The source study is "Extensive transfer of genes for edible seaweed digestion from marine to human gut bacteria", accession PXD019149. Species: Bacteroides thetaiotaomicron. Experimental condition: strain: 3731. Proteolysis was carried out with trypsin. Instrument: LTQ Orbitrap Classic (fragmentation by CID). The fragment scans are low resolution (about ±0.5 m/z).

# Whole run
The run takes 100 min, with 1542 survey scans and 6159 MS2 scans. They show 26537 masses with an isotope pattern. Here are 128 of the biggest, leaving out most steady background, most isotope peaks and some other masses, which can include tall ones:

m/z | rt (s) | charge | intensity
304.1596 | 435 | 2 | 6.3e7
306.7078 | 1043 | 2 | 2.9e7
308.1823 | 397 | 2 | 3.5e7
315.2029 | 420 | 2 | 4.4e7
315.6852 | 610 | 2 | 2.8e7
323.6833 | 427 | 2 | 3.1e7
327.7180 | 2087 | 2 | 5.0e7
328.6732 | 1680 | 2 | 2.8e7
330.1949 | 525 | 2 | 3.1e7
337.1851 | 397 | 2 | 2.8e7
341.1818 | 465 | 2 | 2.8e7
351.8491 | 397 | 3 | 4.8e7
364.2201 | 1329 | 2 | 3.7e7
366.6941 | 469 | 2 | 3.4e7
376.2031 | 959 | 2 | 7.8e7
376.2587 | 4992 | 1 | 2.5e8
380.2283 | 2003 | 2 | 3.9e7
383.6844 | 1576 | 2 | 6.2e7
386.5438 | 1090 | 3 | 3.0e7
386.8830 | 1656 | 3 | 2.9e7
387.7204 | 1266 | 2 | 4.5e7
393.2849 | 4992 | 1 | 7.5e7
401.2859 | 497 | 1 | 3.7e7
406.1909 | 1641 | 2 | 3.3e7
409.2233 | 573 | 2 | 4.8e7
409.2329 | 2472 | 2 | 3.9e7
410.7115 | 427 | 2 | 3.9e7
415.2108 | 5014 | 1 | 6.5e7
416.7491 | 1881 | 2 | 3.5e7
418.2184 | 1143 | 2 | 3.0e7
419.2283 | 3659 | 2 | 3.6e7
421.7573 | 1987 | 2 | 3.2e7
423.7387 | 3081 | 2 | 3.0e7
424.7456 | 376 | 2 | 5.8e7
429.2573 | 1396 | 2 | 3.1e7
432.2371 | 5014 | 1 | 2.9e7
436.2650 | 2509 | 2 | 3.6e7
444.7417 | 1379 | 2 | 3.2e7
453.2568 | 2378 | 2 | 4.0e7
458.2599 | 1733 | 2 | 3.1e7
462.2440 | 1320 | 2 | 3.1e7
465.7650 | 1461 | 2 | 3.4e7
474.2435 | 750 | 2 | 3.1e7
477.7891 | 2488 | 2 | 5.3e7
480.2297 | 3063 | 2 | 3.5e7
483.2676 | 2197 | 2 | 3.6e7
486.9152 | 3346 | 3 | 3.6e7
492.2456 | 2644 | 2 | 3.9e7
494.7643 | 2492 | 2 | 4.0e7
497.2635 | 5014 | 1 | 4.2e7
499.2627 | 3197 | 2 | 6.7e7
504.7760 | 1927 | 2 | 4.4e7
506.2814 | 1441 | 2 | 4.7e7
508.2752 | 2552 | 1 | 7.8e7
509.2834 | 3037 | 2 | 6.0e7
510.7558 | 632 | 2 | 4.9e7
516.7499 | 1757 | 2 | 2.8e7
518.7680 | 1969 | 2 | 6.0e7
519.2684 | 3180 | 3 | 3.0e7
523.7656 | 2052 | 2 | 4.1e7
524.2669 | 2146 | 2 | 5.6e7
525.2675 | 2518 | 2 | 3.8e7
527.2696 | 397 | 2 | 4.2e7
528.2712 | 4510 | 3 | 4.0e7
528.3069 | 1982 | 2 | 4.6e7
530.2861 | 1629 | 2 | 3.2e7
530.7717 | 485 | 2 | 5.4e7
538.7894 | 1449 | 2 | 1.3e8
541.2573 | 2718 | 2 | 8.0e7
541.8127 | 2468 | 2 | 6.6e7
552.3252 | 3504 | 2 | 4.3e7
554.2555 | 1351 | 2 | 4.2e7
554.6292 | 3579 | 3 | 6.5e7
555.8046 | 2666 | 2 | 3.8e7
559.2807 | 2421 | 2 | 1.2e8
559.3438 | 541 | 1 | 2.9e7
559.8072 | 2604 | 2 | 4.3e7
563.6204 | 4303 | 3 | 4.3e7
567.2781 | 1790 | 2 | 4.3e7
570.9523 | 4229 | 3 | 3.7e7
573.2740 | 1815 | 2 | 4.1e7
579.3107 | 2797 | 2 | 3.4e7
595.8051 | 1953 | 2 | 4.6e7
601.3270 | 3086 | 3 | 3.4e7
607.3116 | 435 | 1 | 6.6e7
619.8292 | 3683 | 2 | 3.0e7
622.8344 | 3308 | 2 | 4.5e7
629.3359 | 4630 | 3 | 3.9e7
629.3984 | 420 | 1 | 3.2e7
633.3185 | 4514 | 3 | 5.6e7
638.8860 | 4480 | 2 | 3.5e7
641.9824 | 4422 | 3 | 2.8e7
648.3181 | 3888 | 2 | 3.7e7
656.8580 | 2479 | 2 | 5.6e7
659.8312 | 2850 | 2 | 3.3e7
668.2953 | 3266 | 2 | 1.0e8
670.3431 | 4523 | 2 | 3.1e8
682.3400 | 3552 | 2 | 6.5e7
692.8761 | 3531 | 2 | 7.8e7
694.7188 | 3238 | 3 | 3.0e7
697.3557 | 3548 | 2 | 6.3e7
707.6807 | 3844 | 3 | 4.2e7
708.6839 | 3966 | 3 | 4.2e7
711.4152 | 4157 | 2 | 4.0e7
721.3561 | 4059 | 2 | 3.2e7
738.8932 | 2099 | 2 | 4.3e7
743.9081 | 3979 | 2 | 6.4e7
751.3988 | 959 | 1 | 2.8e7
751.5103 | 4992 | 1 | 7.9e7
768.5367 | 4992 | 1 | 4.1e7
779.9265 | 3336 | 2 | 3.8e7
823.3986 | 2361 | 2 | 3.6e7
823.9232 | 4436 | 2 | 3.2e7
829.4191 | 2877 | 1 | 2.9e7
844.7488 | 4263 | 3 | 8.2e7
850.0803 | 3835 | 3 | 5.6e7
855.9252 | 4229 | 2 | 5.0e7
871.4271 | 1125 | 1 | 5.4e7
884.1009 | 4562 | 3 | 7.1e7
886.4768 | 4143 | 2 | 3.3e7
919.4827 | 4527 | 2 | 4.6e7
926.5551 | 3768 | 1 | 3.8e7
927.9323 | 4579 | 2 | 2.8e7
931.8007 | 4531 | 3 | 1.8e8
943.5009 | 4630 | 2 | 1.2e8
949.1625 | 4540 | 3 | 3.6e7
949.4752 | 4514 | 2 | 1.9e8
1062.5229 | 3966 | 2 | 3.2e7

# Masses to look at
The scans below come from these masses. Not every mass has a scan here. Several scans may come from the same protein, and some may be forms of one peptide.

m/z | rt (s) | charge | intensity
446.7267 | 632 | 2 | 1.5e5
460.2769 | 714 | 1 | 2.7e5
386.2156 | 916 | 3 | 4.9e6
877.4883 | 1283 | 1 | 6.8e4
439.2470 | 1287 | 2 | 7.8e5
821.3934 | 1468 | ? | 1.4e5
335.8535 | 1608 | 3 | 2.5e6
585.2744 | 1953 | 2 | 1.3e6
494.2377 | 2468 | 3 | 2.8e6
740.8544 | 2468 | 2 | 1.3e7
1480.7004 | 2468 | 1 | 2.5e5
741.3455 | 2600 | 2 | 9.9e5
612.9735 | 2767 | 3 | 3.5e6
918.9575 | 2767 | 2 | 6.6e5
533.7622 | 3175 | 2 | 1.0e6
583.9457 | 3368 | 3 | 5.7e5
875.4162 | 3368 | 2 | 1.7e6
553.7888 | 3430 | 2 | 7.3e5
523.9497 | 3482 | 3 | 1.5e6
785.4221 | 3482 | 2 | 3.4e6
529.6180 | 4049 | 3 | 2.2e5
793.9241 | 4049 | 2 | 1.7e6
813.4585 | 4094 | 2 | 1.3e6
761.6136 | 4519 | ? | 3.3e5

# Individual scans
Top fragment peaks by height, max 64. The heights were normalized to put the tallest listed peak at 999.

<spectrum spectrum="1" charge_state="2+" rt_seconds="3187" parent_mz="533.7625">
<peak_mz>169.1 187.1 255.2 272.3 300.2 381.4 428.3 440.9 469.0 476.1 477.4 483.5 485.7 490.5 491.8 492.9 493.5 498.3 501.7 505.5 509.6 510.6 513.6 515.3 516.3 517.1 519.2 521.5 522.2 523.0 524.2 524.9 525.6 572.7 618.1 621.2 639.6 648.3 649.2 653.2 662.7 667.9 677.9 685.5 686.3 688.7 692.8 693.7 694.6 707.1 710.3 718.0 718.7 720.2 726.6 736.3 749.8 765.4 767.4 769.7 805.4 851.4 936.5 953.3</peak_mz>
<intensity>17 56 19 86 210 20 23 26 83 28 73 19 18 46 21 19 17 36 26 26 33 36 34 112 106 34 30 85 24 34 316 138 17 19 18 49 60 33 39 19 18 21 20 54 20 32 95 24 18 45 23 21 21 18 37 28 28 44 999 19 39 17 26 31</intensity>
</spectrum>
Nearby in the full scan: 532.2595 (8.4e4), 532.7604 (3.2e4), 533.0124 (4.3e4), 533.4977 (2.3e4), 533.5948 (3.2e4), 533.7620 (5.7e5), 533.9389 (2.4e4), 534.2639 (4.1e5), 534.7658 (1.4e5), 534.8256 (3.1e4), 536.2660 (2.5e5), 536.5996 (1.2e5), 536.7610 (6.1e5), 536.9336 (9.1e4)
Ion assignments: 381.4 (y3 +FSK), 767.4 (y7), 300.2 (b2 +LW), 428.3 (b4 +GA), 936.5 (y8-NH3), 272.3 (a2), 524.9 (parent-H2O(2+))
Rank 1: LWGAEEFSK
Conf.: confident
Next best: nothing close
Protein: DMP19 family protein (DW011_05145, A0A139JW14)

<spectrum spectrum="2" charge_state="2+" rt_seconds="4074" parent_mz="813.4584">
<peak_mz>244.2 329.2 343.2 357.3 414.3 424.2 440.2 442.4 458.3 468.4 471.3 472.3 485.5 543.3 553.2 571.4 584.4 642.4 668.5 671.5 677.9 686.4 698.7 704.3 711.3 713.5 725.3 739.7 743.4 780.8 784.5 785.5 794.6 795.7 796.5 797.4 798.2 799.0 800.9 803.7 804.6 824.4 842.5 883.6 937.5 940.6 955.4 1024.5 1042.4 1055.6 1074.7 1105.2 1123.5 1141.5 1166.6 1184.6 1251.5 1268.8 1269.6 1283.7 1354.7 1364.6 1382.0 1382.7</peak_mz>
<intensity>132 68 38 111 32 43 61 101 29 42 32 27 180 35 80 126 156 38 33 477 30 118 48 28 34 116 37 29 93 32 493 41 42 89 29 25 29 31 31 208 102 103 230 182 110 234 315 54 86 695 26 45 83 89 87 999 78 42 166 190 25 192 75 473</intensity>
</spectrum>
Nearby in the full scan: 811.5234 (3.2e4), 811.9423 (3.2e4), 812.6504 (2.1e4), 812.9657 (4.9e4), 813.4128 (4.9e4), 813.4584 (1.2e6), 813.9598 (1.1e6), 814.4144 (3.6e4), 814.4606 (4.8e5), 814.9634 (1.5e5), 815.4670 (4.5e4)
Ion assignments: 698.7 (y6), 842.5 (y8 +GS), 955.4 (y9 +L), 1283.7 (y12 +AQE), 642.4 (y12(2+)), 343.2 (b3 +IND), 414.3 (b4 +A), 671.5 (b6 +QE), 784.5 (b7 +L), 937.5 (y9-H2O), 1024.5 (b10-NH3), 824.4 (b8-NH3 or y8-H2O)
Rank 1: INDAQELGSILALIR
Conf.: probable
Next best: nothing close
Protein: Helix-turn-helix transcriptional regulator (GAO51_24490, A0A6I0MNT3)

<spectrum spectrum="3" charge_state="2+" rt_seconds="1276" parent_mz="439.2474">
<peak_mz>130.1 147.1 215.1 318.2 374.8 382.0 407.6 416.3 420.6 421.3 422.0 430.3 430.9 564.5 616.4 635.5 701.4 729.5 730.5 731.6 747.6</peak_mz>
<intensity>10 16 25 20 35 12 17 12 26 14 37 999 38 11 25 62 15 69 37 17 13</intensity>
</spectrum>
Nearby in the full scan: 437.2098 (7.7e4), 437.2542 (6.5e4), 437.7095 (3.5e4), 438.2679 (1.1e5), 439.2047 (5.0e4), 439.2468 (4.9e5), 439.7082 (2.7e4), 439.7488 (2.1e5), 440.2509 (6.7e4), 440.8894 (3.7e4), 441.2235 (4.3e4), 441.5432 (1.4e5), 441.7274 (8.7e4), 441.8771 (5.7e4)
Ion assignments: 635.5 (y5), 374.8 (y6(2+) +I), 215.1 (a2), 430.3 (parent-H2O(2+))
Rank 1: EIANFRK
Conf.: probable
Next best: nothing close
Protein: Sec translocon accessory complex subunit YajC (yajC, A0A0P0FGI8)

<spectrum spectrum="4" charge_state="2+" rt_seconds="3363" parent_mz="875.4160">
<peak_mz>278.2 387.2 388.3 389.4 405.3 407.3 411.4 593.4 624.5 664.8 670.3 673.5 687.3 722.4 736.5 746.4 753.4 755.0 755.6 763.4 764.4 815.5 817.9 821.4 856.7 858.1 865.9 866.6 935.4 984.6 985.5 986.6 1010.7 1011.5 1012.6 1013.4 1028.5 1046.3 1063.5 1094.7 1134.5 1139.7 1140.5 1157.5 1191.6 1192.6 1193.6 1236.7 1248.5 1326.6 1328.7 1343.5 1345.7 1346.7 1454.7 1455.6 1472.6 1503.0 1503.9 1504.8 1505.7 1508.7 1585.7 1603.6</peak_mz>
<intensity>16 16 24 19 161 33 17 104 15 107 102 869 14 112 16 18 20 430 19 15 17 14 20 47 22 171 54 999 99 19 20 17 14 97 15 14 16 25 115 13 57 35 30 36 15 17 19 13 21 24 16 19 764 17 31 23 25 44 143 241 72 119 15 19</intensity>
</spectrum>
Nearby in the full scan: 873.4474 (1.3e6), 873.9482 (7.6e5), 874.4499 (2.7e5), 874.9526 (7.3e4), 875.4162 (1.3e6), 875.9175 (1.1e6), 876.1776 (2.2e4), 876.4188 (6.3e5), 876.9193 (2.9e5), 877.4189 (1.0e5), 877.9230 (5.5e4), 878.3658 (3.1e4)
Ion assignments: 278.2 (y2 +MK), 407.3 (y3 +E), 593.4 (y4 +W), 722.4 (y5 +E), 821.4 (y6 +V), 935.4 (y7 +N), 1063.5 (y8 +Q), 1134.5 (y9 +A), 1248.5 (y10 +N), 1345.7 (y11 +P), 673.5 (y11(2+)), 1508.7 (y12 +Y), 755.0 (y12(2+)), 405.3 (b3 +QLY), 1157.5 (b10), 1472.6 (b12 +WE), 387.2 (b3-H2O), 388.3 (b3-NH3), 670.3 (b6-NH3), 1011.5 (b9-NH3), 1139.7 (b10-H2O), 1326.6 (b11-NH3), 1454.7 (b12-H2O), 1585.7 (b13-H2O), 866.6 (parent-H2O(2+)), 1012.6 (b9-NH3 iso1), 1346.7 (y11 iso1)
Rank 1: QLYPNAQNVEWEMK
Conf.: confident
Next best: nothing close
Protein: Ribosome biogenesis protein (DW011_24495, A0A415LTU1)

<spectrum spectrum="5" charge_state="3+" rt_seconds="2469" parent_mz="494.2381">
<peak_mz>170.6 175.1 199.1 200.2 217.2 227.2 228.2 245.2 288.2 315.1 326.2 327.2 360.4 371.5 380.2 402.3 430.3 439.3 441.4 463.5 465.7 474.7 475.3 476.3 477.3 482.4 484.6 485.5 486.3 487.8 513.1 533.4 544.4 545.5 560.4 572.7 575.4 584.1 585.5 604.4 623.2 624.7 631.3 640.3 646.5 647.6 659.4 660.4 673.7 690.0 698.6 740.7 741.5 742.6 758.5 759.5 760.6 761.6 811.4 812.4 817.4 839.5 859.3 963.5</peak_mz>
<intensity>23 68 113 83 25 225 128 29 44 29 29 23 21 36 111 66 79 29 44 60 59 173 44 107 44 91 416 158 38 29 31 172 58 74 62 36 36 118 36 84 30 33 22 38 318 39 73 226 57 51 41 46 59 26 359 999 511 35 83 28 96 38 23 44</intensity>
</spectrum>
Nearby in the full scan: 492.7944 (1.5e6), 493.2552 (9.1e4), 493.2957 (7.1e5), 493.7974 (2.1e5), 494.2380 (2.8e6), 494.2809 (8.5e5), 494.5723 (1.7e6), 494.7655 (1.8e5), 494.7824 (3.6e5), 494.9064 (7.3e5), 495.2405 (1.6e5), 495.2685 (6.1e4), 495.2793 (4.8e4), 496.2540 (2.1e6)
Ion assignments: 476.3 (y4), 604.4 (y6 +AG), 584.1 (y12(2+)), 217.2 (y2-NH3), 474.7 (y10(2+) or b10(2+)), 533.4 (y5 or b5), 477.3 (y4 iso1)
Rank 1: NSIFADASAAGNQSK
Conf.: probable
Next best: nothing close
Protein: Sec translocon accessory complex subunit YajC (yajC, A0A0P0FGI8)

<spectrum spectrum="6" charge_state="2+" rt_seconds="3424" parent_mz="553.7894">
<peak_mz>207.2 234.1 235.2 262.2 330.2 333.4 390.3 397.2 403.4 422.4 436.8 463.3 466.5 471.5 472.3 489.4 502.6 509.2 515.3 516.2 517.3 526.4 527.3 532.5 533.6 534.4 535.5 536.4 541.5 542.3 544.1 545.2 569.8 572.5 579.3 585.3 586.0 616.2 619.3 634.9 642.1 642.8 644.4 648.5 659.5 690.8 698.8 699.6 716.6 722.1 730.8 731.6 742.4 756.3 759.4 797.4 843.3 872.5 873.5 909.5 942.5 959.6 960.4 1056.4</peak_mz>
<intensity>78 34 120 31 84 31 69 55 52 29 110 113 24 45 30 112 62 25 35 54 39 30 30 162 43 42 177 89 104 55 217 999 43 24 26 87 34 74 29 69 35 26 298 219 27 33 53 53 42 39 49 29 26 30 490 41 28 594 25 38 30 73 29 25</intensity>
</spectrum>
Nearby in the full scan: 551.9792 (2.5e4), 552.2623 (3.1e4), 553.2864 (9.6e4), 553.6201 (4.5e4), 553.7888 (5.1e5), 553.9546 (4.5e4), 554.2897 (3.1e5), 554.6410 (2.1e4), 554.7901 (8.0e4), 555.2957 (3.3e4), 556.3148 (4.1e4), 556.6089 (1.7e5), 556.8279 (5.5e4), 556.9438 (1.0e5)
Ion assignments: 234.1 (y2 +SK), 333.4 (y3 +V), 644.4 (y6 +VPD), 759.4 (y7 +D), 872.5 (y8 +L), 436.8 (y8(2+)), 959.6 (y9 +S), 235.2 (b2 +FS), 463.3 (b4 +LD), 659.5 (b6 +VP), 873.5 (b8 +DV), 527.3 (y5-H2O), 742.4 (y7-NH3), 330.2 (b3-H2O), 756.3 (b7-H2O), 207.2 (a2)
Rank 1: FSLDVPDVSK
Conf.: confident
Next best: nothing close
Protein: Occludin (KHY35_18310, A0A943DTW7)

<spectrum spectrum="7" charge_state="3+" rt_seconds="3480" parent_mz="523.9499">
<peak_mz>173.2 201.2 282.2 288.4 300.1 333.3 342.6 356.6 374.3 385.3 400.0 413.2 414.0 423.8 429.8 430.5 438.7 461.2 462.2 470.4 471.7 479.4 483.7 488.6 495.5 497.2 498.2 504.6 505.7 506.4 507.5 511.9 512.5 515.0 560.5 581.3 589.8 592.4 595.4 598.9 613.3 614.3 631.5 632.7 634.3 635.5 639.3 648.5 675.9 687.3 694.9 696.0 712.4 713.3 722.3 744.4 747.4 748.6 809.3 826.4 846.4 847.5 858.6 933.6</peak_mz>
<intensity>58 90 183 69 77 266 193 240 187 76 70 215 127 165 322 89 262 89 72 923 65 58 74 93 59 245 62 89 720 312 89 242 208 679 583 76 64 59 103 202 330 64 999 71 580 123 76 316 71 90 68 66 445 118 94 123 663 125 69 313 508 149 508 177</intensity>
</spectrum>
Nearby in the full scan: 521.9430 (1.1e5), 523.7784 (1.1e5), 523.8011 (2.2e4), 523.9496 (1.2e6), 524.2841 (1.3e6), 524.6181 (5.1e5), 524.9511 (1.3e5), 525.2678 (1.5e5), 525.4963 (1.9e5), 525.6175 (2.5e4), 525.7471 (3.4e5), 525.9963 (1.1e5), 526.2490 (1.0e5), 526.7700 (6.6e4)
Ion assignments: 374.3 (y3 +VQK), 560.5 (y4 +W), 631.5 (y5 +A), 744.4 (y6 +L), 858.6 (y7 +N), 429.8 (y7(2+)), 479.4 (y8(2+) +V), 613.3 (b5), 356.6 (b6(2+) +V), 826.4 (b7 +N), 470.4 (b8(2+) +L), 505.7 (b9(2+) +A), 598.9 (b10(2+) +W), 648.5 (b11(2+) +V), 595.4 (b5-H2O), 639.3 (b11-H2O(2+)), 712.4 (b6 or b12(2+))
Rank 1: QQLQDVNLAWVQK
Conf.: confident
Next best: nothing close
Protein: DUF4890 domain-containing protein (BatF92_02670, A0A679HEQ4)

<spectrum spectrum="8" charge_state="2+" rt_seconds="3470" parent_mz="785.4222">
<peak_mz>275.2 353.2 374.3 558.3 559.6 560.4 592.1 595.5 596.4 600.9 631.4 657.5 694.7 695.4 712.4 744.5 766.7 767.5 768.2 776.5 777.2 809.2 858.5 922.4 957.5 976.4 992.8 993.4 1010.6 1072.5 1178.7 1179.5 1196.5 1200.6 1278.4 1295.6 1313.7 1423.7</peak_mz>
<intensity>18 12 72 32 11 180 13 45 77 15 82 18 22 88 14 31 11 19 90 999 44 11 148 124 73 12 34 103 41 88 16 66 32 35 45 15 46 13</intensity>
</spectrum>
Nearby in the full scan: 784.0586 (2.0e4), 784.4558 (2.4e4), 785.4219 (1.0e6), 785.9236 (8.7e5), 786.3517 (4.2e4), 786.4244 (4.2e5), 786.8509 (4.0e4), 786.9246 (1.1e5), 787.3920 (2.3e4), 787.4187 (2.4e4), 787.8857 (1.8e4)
The same neutral mass as scan 7, at another charge and at about the same time. Shared peaks include that scan's y3, y4, y5, y6 and y7.
Ion assignments: 275.2 (y2 +QK), 374.3 (y3 +V), 560.4 (y4 +W), 631.4 (y5 +A), 744.5 (y6 +L), 858.5 (y7 +N), 957.5 (y8 +V), 1072.5 (y9 +D), 1200.6 (y10 +Q), 1313.7 (y11 +L), 712.4 (b6), 1010.6 (b9 +NLA), 1196.5 (b10 +W), 353.2 (b3-NH3), 596.4 (b5-NH3), 695.4 (b6-NH3), 922.4 (b8-NH3), 993.4 (b9-NH3), 1178.7 (b10-H2O), 1179.5 (b10-NH3), 776.5 (parent-H2O(2+))
Rank 1: QQLQDVNLAWVQK
Conf.: confident
Next best: nothing close
Protein: DUF4890 domain-containing protein (BatF92_02670, A0A679HEQ4)

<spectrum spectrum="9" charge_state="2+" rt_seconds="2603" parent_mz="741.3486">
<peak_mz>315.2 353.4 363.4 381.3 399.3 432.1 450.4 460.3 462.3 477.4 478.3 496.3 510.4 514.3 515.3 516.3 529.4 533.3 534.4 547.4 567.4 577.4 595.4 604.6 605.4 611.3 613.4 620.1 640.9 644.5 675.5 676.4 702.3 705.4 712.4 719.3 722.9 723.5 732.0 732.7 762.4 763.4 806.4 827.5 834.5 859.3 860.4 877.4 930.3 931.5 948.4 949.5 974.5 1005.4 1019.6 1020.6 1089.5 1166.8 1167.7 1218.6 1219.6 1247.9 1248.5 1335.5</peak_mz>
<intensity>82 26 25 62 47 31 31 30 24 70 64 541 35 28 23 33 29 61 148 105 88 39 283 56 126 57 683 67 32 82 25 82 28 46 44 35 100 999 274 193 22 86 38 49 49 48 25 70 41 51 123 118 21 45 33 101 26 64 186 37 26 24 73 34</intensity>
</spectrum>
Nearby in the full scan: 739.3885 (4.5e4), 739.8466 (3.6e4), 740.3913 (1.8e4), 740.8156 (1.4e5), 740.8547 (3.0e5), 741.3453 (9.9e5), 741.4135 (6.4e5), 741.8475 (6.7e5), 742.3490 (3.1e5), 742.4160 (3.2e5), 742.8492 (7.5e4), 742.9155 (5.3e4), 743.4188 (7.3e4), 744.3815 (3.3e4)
Ion assignments: 363.4 (y3 +Q[Deamidated]SK), 477.4 (y4 +N), 534.4 (y5 +G), 605.4 (y6 +A), 676.4 (y7 +A), 763.4 (y8 +S), 834.5 (y9 +A), 1020.6 (y11 +AD), 1167.7 (y12 +F), 640.9 (y13(2+) +I), 315.2 (b3 +NSI), 462.3 (b4 +F), 533.3 (b5 +A), 806.4 (b8 +DAS), 877.4 (b9 +A), 948.4 (b10 +A), 1248.5 (b13 +GNQ[Deamidated]), 460.3 (y4-NH3), 732.7 (parent-H2O(2+))
Rank 1: NSIFADASAAGNQ[Deamidated]SK
Conf.: likely
Next best: NSIFADASAAGN[Deamidated]QSK (unlikely)
Same sequence; the site is what is uncertain.
Protein: Sec translocon accessory complex subunit YajC (yajC, A0A0P0FGI8)

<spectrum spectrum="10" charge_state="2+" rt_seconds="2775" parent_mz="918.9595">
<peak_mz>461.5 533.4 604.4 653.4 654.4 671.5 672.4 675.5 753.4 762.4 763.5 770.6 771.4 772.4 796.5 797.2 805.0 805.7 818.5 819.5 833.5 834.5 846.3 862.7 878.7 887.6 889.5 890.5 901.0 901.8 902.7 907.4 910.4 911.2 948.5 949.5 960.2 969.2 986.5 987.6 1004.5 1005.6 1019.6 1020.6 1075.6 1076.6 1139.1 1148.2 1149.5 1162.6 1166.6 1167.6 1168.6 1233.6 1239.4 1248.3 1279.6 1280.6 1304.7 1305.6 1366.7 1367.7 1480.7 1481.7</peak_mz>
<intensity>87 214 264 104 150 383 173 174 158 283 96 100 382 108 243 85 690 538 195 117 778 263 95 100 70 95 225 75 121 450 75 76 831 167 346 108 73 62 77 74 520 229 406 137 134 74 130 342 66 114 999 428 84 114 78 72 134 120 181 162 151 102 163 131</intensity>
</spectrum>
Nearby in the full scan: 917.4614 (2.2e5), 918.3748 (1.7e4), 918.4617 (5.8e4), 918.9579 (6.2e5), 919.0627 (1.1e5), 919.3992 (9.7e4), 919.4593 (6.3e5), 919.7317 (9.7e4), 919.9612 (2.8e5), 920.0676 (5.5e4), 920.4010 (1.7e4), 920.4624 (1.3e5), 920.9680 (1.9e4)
Ion assignments: 533.4 (y5), 604.4 (y6 +A), 675.5 (y7 +A), 762.4 (y8 +S), 833.5 (y9 +A), 948.5 (y10 +D), 1019.6 (y11 +A), 1166.6 (y12 +F), 1279.6 (y13 +I), 1366.7 (y14 +S), 1480.7 (y15 +N), 805.0 (y16(2+) +K), 862.7 (y17(2+) +D), 671.5 (b6), 818.5 (b7 +F), 889.5 (b8 +A), 1004.5 (b9 +D), 1075.6 (b10 +A), 1162.6 (b11 +S), 1233.6 (b12 +A), 1304.7 (b13 +A), 1149.5 (y12-NH3), 653.4 (b6-H2O), 654.4 (b6-NH3), 986.5 (b9-H2O), 910.4 (parent-H2O(2+)), 672.4 (b6 iso1), 763.5 (y8 iso1), 819.5 (b7 iso1), 834.5 (y9 iso1), 890.5 (b8 iso1), 949.5 (y10 iso1), 1005.6 (b9 iso1), 1020.6 (y11 iso1), 1076.6 (b10 iso1), 1167.6 (y12 iso1), 1280.6 (y13 iso1), 1305.6 (b13 iso1), 1367.7 (y14 iso1), 1481.7 (y15 iso1)
Rank 1: IDKNSIFADASAAGNQSK
Conf.: confident
Next best: nothing close
Protein: Sec translocon accessory complex subunit YajC (yajC, A0A0P0FGI8)

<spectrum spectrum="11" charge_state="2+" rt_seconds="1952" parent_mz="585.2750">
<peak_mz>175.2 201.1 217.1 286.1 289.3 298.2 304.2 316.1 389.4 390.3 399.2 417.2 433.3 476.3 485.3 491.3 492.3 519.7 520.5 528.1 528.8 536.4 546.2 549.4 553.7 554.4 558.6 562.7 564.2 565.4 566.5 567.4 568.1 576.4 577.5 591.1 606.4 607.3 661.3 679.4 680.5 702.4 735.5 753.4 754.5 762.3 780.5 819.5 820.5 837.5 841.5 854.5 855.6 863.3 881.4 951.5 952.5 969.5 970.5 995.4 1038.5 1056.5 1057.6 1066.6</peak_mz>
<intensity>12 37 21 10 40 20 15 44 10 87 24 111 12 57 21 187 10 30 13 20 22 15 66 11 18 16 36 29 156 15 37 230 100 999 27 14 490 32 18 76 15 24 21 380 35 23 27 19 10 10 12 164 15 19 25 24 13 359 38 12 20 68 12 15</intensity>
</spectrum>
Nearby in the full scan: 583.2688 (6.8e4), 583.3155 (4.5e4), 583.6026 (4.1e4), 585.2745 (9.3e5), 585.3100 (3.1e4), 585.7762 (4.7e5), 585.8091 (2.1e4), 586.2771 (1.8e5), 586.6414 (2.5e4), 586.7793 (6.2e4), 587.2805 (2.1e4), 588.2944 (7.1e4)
Ion assignments: 175.2 (y1 +R), 289.3 (y2 +N), 390.3 (y3 +T), 491.3 (y4 +T), 606.4 (y5 +D), 753.4 (y6 +F), 854.5 (y7 +T), 969.5 (y8 +D), 485.3 (y8(2+)), 1056.5 (y9 +S), 528.8 (y9(2+)), 201.1 (b2 +LS), 316.1 (b3 +D), 417.2 (b4 +T), 564.2 (b5 +F), 679.4 (b6 +D), 780.5 (b7 +T), 881.4 (b8 +T), 735.5 (y6-H2O), 951.5 (y8-H2O), 476.3 (y8-H2O(2+)), 1038.5 (y9-H2O), 399.2 (b4-H2O), 576.4 (parent-H2O(2+)), 492.3 (y4 iso1), 565.4 (b5 iso1), 607.3 (y5 iso1), 680.5 (b6 iso1), 754.5 (y6 iso1), 855.6 (y7 iso1), 970.5 (y8 iso1), 1057.6 (y9 iso1)
Rank 1: LSDTFDTTNR
Conf.: confident
Next best: nothing close
Protein: DUF4980 domain-containing protein (KQP74_06620, A0AB34AME7)

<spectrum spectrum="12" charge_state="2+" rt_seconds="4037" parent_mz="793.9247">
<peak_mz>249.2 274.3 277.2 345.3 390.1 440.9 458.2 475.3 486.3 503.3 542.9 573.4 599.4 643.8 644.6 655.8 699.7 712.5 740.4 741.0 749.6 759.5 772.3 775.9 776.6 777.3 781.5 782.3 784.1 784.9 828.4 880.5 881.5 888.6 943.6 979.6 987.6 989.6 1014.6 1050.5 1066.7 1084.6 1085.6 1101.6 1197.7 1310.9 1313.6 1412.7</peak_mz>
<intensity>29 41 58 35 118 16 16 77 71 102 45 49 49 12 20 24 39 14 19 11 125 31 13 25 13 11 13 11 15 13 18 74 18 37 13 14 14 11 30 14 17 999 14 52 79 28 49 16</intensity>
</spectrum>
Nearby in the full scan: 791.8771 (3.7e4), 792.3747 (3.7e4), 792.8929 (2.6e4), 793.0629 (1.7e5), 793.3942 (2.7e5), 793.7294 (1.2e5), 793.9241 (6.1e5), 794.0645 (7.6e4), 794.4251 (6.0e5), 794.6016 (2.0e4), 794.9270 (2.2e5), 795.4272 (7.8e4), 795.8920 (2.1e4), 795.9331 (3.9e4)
Ion assignments: 274.3 (y2 +VR), 486.3 (y4 +PD), 573.4 (y5 +S), 644.6 (y6 +A), 759.5 (y7 +D), 888.6 (y8 +E), 1084.6 (y10 +PV), 542.9 (y10(2+)), 1197.7 (y11 +L), 599.4 (y11(2+)), 1310.9 (y12 +L), 655.8 (y12(2+)), 277.2 (b2 +YL), 390.1 (b3 +L), 503.3 (b4 +L), 699.7 (b6 +PV), 943.6 (b8 +ED), 1014.6 (b9 +A), 1101.6 (b10 +S), 1313.6 (b12 +PD), 1412.7 (b13 +V), 249.2 (a2), 475.3 (a4), 1085.6 (y10 iso1)
Rank 1: YLLLPVEDASPDVR
Conf.: confident
Next best: nothing close
Protein: DUF4980 domain-containing protein (KQP74_06620, A0AB34AME7)

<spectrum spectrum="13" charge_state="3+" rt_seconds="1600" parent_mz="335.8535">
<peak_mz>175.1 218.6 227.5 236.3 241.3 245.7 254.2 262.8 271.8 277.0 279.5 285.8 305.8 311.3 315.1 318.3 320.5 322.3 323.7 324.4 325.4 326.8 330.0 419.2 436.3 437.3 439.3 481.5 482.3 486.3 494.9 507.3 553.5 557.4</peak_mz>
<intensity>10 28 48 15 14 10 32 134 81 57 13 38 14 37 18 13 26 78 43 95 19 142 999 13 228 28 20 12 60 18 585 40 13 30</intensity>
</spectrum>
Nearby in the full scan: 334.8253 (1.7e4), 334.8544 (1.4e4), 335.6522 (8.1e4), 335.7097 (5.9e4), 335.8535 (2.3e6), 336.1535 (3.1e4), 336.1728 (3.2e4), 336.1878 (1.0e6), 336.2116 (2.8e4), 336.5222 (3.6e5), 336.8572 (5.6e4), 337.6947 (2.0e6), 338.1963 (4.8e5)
Ion assignments: 322.3 (y2 +FR), 436.3 (y3 +N), 507.3 (y4 +A), 254.2 (y4(2+)), 439.3 (y7(2+) +KEI), 285.8 (b5(2+)), 482.3 (b4-NH3), 330.0 (parent-H2O(3+)), 437.3 (y3 iso1)
Rank 1: QKEIANFR
Conf.: confident
Next best: nothing close
Protein: Sec translocon accessory complex subunit YajC (yajC, A0A0P0FGI8)

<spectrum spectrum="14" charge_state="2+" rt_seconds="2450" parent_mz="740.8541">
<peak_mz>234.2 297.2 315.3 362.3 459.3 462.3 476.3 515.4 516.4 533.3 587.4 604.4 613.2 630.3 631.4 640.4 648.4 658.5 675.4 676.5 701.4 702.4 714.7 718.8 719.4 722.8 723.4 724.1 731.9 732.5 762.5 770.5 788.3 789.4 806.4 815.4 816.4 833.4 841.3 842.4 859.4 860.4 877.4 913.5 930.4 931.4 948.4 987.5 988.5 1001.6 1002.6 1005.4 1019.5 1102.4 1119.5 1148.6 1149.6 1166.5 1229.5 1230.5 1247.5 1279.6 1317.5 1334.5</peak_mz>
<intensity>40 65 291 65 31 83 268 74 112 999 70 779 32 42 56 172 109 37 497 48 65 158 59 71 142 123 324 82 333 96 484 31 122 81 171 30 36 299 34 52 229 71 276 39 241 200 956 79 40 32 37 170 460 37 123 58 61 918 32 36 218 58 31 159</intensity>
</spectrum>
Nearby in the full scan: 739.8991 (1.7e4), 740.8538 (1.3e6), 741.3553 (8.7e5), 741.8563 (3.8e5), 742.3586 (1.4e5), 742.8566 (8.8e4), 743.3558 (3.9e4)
Relative to scan 10, this peptide measures about 356.21 Da lighter. Shared peaks include scan 10's y6, y7, y8, y9, y10, y11, y12 and y13. Moved by the same mass: scan 10's b6 to 315.3 (b3 here), b7 to 462.3 (b4 here), b9 to 648.4 (b6 here), b10 to 719.4 (b7 here), b11 to 806.4 (b8 here).
Ion assignments: 234.2 (y2 +SK), 362.3 (y3 +Q), 476.3 (y4 +N), 604.4 (y6 +AG), 675.4 (y7 +A), 762.5 (y8 +S), 833.4 (y9 +A), 948.4 (y10 +D), 1019.5 (y11 +A), 1166.5 (y12 +F), 1279.6 (y13 +I), 640.4 (y13(2+)), 315.3 (b3 +NSI), 462.3 (b4 +F), 648.4 (b6 +AD), 719.4 (b7 +A), 806.4 (b8 +S), 877.4 (b9 +A), 1005.4 (b11 +AG), 1119.5 (b12 +N), 1247.5 (b13 +Q), 1334.5 (b14 +S), 459.3 (y4-NH3), 587.4 (y6-NH3), 815.4 (y9-H2O), 816.4 (y9-NH3), 1001.6 (y11-H2O), 1148.6 (y12-H2O), 1149.6 (y12-NH3), 297.2 (b3-H2O), 630.3 (b6-H2O), 701.4 (b7-H2O), 702.4 (b7-NH3), 788.3 (b8-H2O), 859.4 (b9-H2O), 987.5 (b11-H2O), 1102.4 (b12-NH3), 1229.5 (b13-H2O), 1230.5 (b13-NH3), 516.4 (b5-NH3 or y5-NH3), 533.3 (b5 or y5), 930.4 (b10-H2O or y10-H2O), 731.9 (parent-H2O(2+)), 676.5 (y7 iso1)
Rank 1: NSIFADASAAGNQSK
Conf.: confident
Next best: nothing close
Protein: Sec translocon accessory complex subunit YajC (yajC, A0A0P0FGI8)

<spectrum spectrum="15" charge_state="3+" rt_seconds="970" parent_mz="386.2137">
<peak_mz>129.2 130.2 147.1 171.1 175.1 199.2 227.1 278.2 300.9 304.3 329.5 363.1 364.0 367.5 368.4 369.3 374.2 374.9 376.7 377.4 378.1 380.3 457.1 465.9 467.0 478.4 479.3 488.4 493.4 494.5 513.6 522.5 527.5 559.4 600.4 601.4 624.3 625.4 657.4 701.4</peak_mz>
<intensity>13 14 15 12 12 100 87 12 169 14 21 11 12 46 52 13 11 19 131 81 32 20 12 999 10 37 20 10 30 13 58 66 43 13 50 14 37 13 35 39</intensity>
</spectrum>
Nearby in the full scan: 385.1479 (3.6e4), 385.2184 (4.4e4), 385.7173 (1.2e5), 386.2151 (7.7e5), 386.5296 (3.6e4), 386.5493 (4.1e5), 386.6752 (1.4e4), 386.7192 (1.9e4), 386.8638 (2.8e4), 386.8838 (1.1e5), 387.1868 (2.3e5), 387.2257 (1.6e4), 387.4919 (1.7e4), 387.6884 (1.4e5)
Ion assignments: -
Rank 1: not identified

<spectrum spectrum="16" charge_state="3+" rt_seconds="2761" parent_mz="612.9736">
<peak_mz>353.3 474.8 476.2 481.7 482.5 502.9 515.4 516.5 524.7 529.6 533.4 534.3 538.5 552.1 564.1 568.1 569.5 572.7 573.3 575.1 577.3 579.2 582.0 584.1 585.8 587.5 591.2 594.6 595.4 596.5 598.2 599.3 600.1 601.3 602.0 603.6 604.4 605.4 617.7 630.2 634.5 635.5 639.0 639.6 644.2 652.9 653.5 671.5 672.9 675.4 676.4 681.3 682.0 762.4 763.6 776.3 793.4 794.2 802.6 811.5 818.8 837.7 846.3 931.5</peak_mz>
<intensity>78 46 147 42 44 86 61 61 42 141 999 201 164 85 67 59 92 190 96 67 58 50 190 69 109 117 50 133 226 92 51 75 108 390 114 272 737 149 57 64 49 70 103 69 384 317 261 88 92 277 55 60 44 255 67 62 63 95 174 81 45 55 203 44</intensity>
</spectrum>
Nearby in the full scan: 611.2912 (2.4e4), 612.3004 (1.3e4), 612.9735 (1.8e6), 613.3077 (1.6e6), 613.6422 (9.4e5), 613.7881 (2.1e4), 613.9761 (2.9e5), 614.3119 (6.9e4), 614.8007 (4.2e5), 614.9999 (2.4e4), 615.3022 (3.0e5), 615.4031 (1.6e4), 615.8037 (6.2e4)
Same neutral mass as scan 10, in a different charge state and at about the same time. The peaks in common include that scan's b6, y5, y6, y7 and y8.
Ion assignments: 476.2 (y4), 533.4 (y5 +G), 604.4 (y6 +A), 675.4 (y7 +A), 762.4 (y8 +S), 474.8 (y10(2+) +DA), 671.5 (b6), 502.9 (b9(2+) +FAD), 538.5 (b10(2+) +A), 582.0 (b11(2+) +S), 652.9 (b13(2+) +AA), 802.6 (b16(2+) +GNQ), 846.3 (b17(2+) +S), 515.4 (y5-H2O), 931.5 (y10-NH3), 644.2 (b13-H2O(2+)), 534.3 (y5 iso1), 605.4 (y6 iso1), 676.4 (y7 iso1), 763.6 (y8 iso1)
Rank 1: IDKNSIFADASAAGNQSK
Conf.: confident
Next best: nothing close
Protein: Sec translocon accessory complex subunit YajC (yajC, A0A0P0FGI8)

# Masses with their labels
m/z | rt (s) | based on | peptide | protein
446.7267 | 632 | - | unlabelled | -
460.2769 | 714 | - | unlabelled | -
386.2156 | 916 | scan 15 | unlabelled | -
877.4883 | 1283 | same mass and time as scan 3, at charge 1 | EIANFRK | yajC
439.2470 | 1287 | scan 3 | EIANFRK | yajC
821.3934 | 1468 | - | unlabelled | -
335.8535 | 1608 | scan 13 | QKEIANFR | yajC
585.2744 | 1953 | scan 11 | LSDTFDTTNR | DUF4980 domain-containing protein (A0AB34AME7)
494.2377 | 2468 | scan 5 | NSIFADASAAGNQSK | yajC
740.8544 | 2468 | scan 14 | NSIFADASAAGNQSK | yajC
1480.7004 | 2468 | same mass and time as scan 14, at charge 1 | NSIFADASAAGNQSK | yajC
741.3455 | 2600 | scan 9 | NSIFADASAAGNQ[Deamidated]SK (site uncertain) | yajC
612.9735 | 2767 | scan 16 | IDKNSIFADASAAGNQSK | yajC
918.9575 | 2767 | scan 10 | IDKNSIFADASAAGNQSK | yajC
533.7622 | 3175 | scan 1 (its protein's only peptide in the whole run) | LWGAEEFSK | DMP19 family protein (A0A139JW14) (rests on one peptide)
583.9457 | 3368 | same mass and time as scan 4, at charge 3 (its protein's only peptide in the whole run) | QLYPNAQNVEWEMK | Ribosome biogenesis protein (A0A415LTU1) (rests on one peptide)
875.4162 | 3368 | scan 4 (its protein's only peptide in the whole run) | QLYPNAQNVEWEMK | Ribosome biogenesis protein (A0A415LTU1) (rests on one peptide)
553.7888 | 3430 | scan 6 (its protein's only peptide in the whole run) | FSLDVPDVSK | Occludin (A0A943DTW7) (rests on one peptide)
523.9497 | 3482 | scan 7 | QQLQDVNLAWVQK | DUF4890 domain-containing protein (A0A679HEQ4)
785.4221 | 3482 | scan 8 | QQLQDVNLAWVQK | DUF4890 domain-containing protein (A0A679HEQ4)
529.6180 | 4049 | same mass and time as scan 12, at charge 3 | YLLLPVEDASPDVR | DUF4980 domain-containing protein (A0AB34AME7)
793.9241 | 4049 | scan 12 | YLLLPVEDASPDVR | DUF4980 domain-containing protein (A0AB34AME7)
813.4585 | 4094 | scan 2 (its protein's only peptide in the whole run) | INDAQELGSILALIR | Helix-turn-helix transcriptional regulator (A0A6I0MNT3) (rests on one peptide)
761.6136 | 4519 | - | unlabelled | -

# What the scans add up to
- Scans 3, 5, 9, 10, 13, 14 and 16: 4 peptides of Sec translocon accessory complex subunit YajC (yajC, A0A0P0FGI8). These scans cover residues 42-50 and 88-105 of its 105 residues.
- Scans 11 and 12: 2 peptides of DUF4980 domain-containing protein (KQP74_06620, A0AB34AME7). These scans cover residues 53-66 and 133-142 of its 610 residues.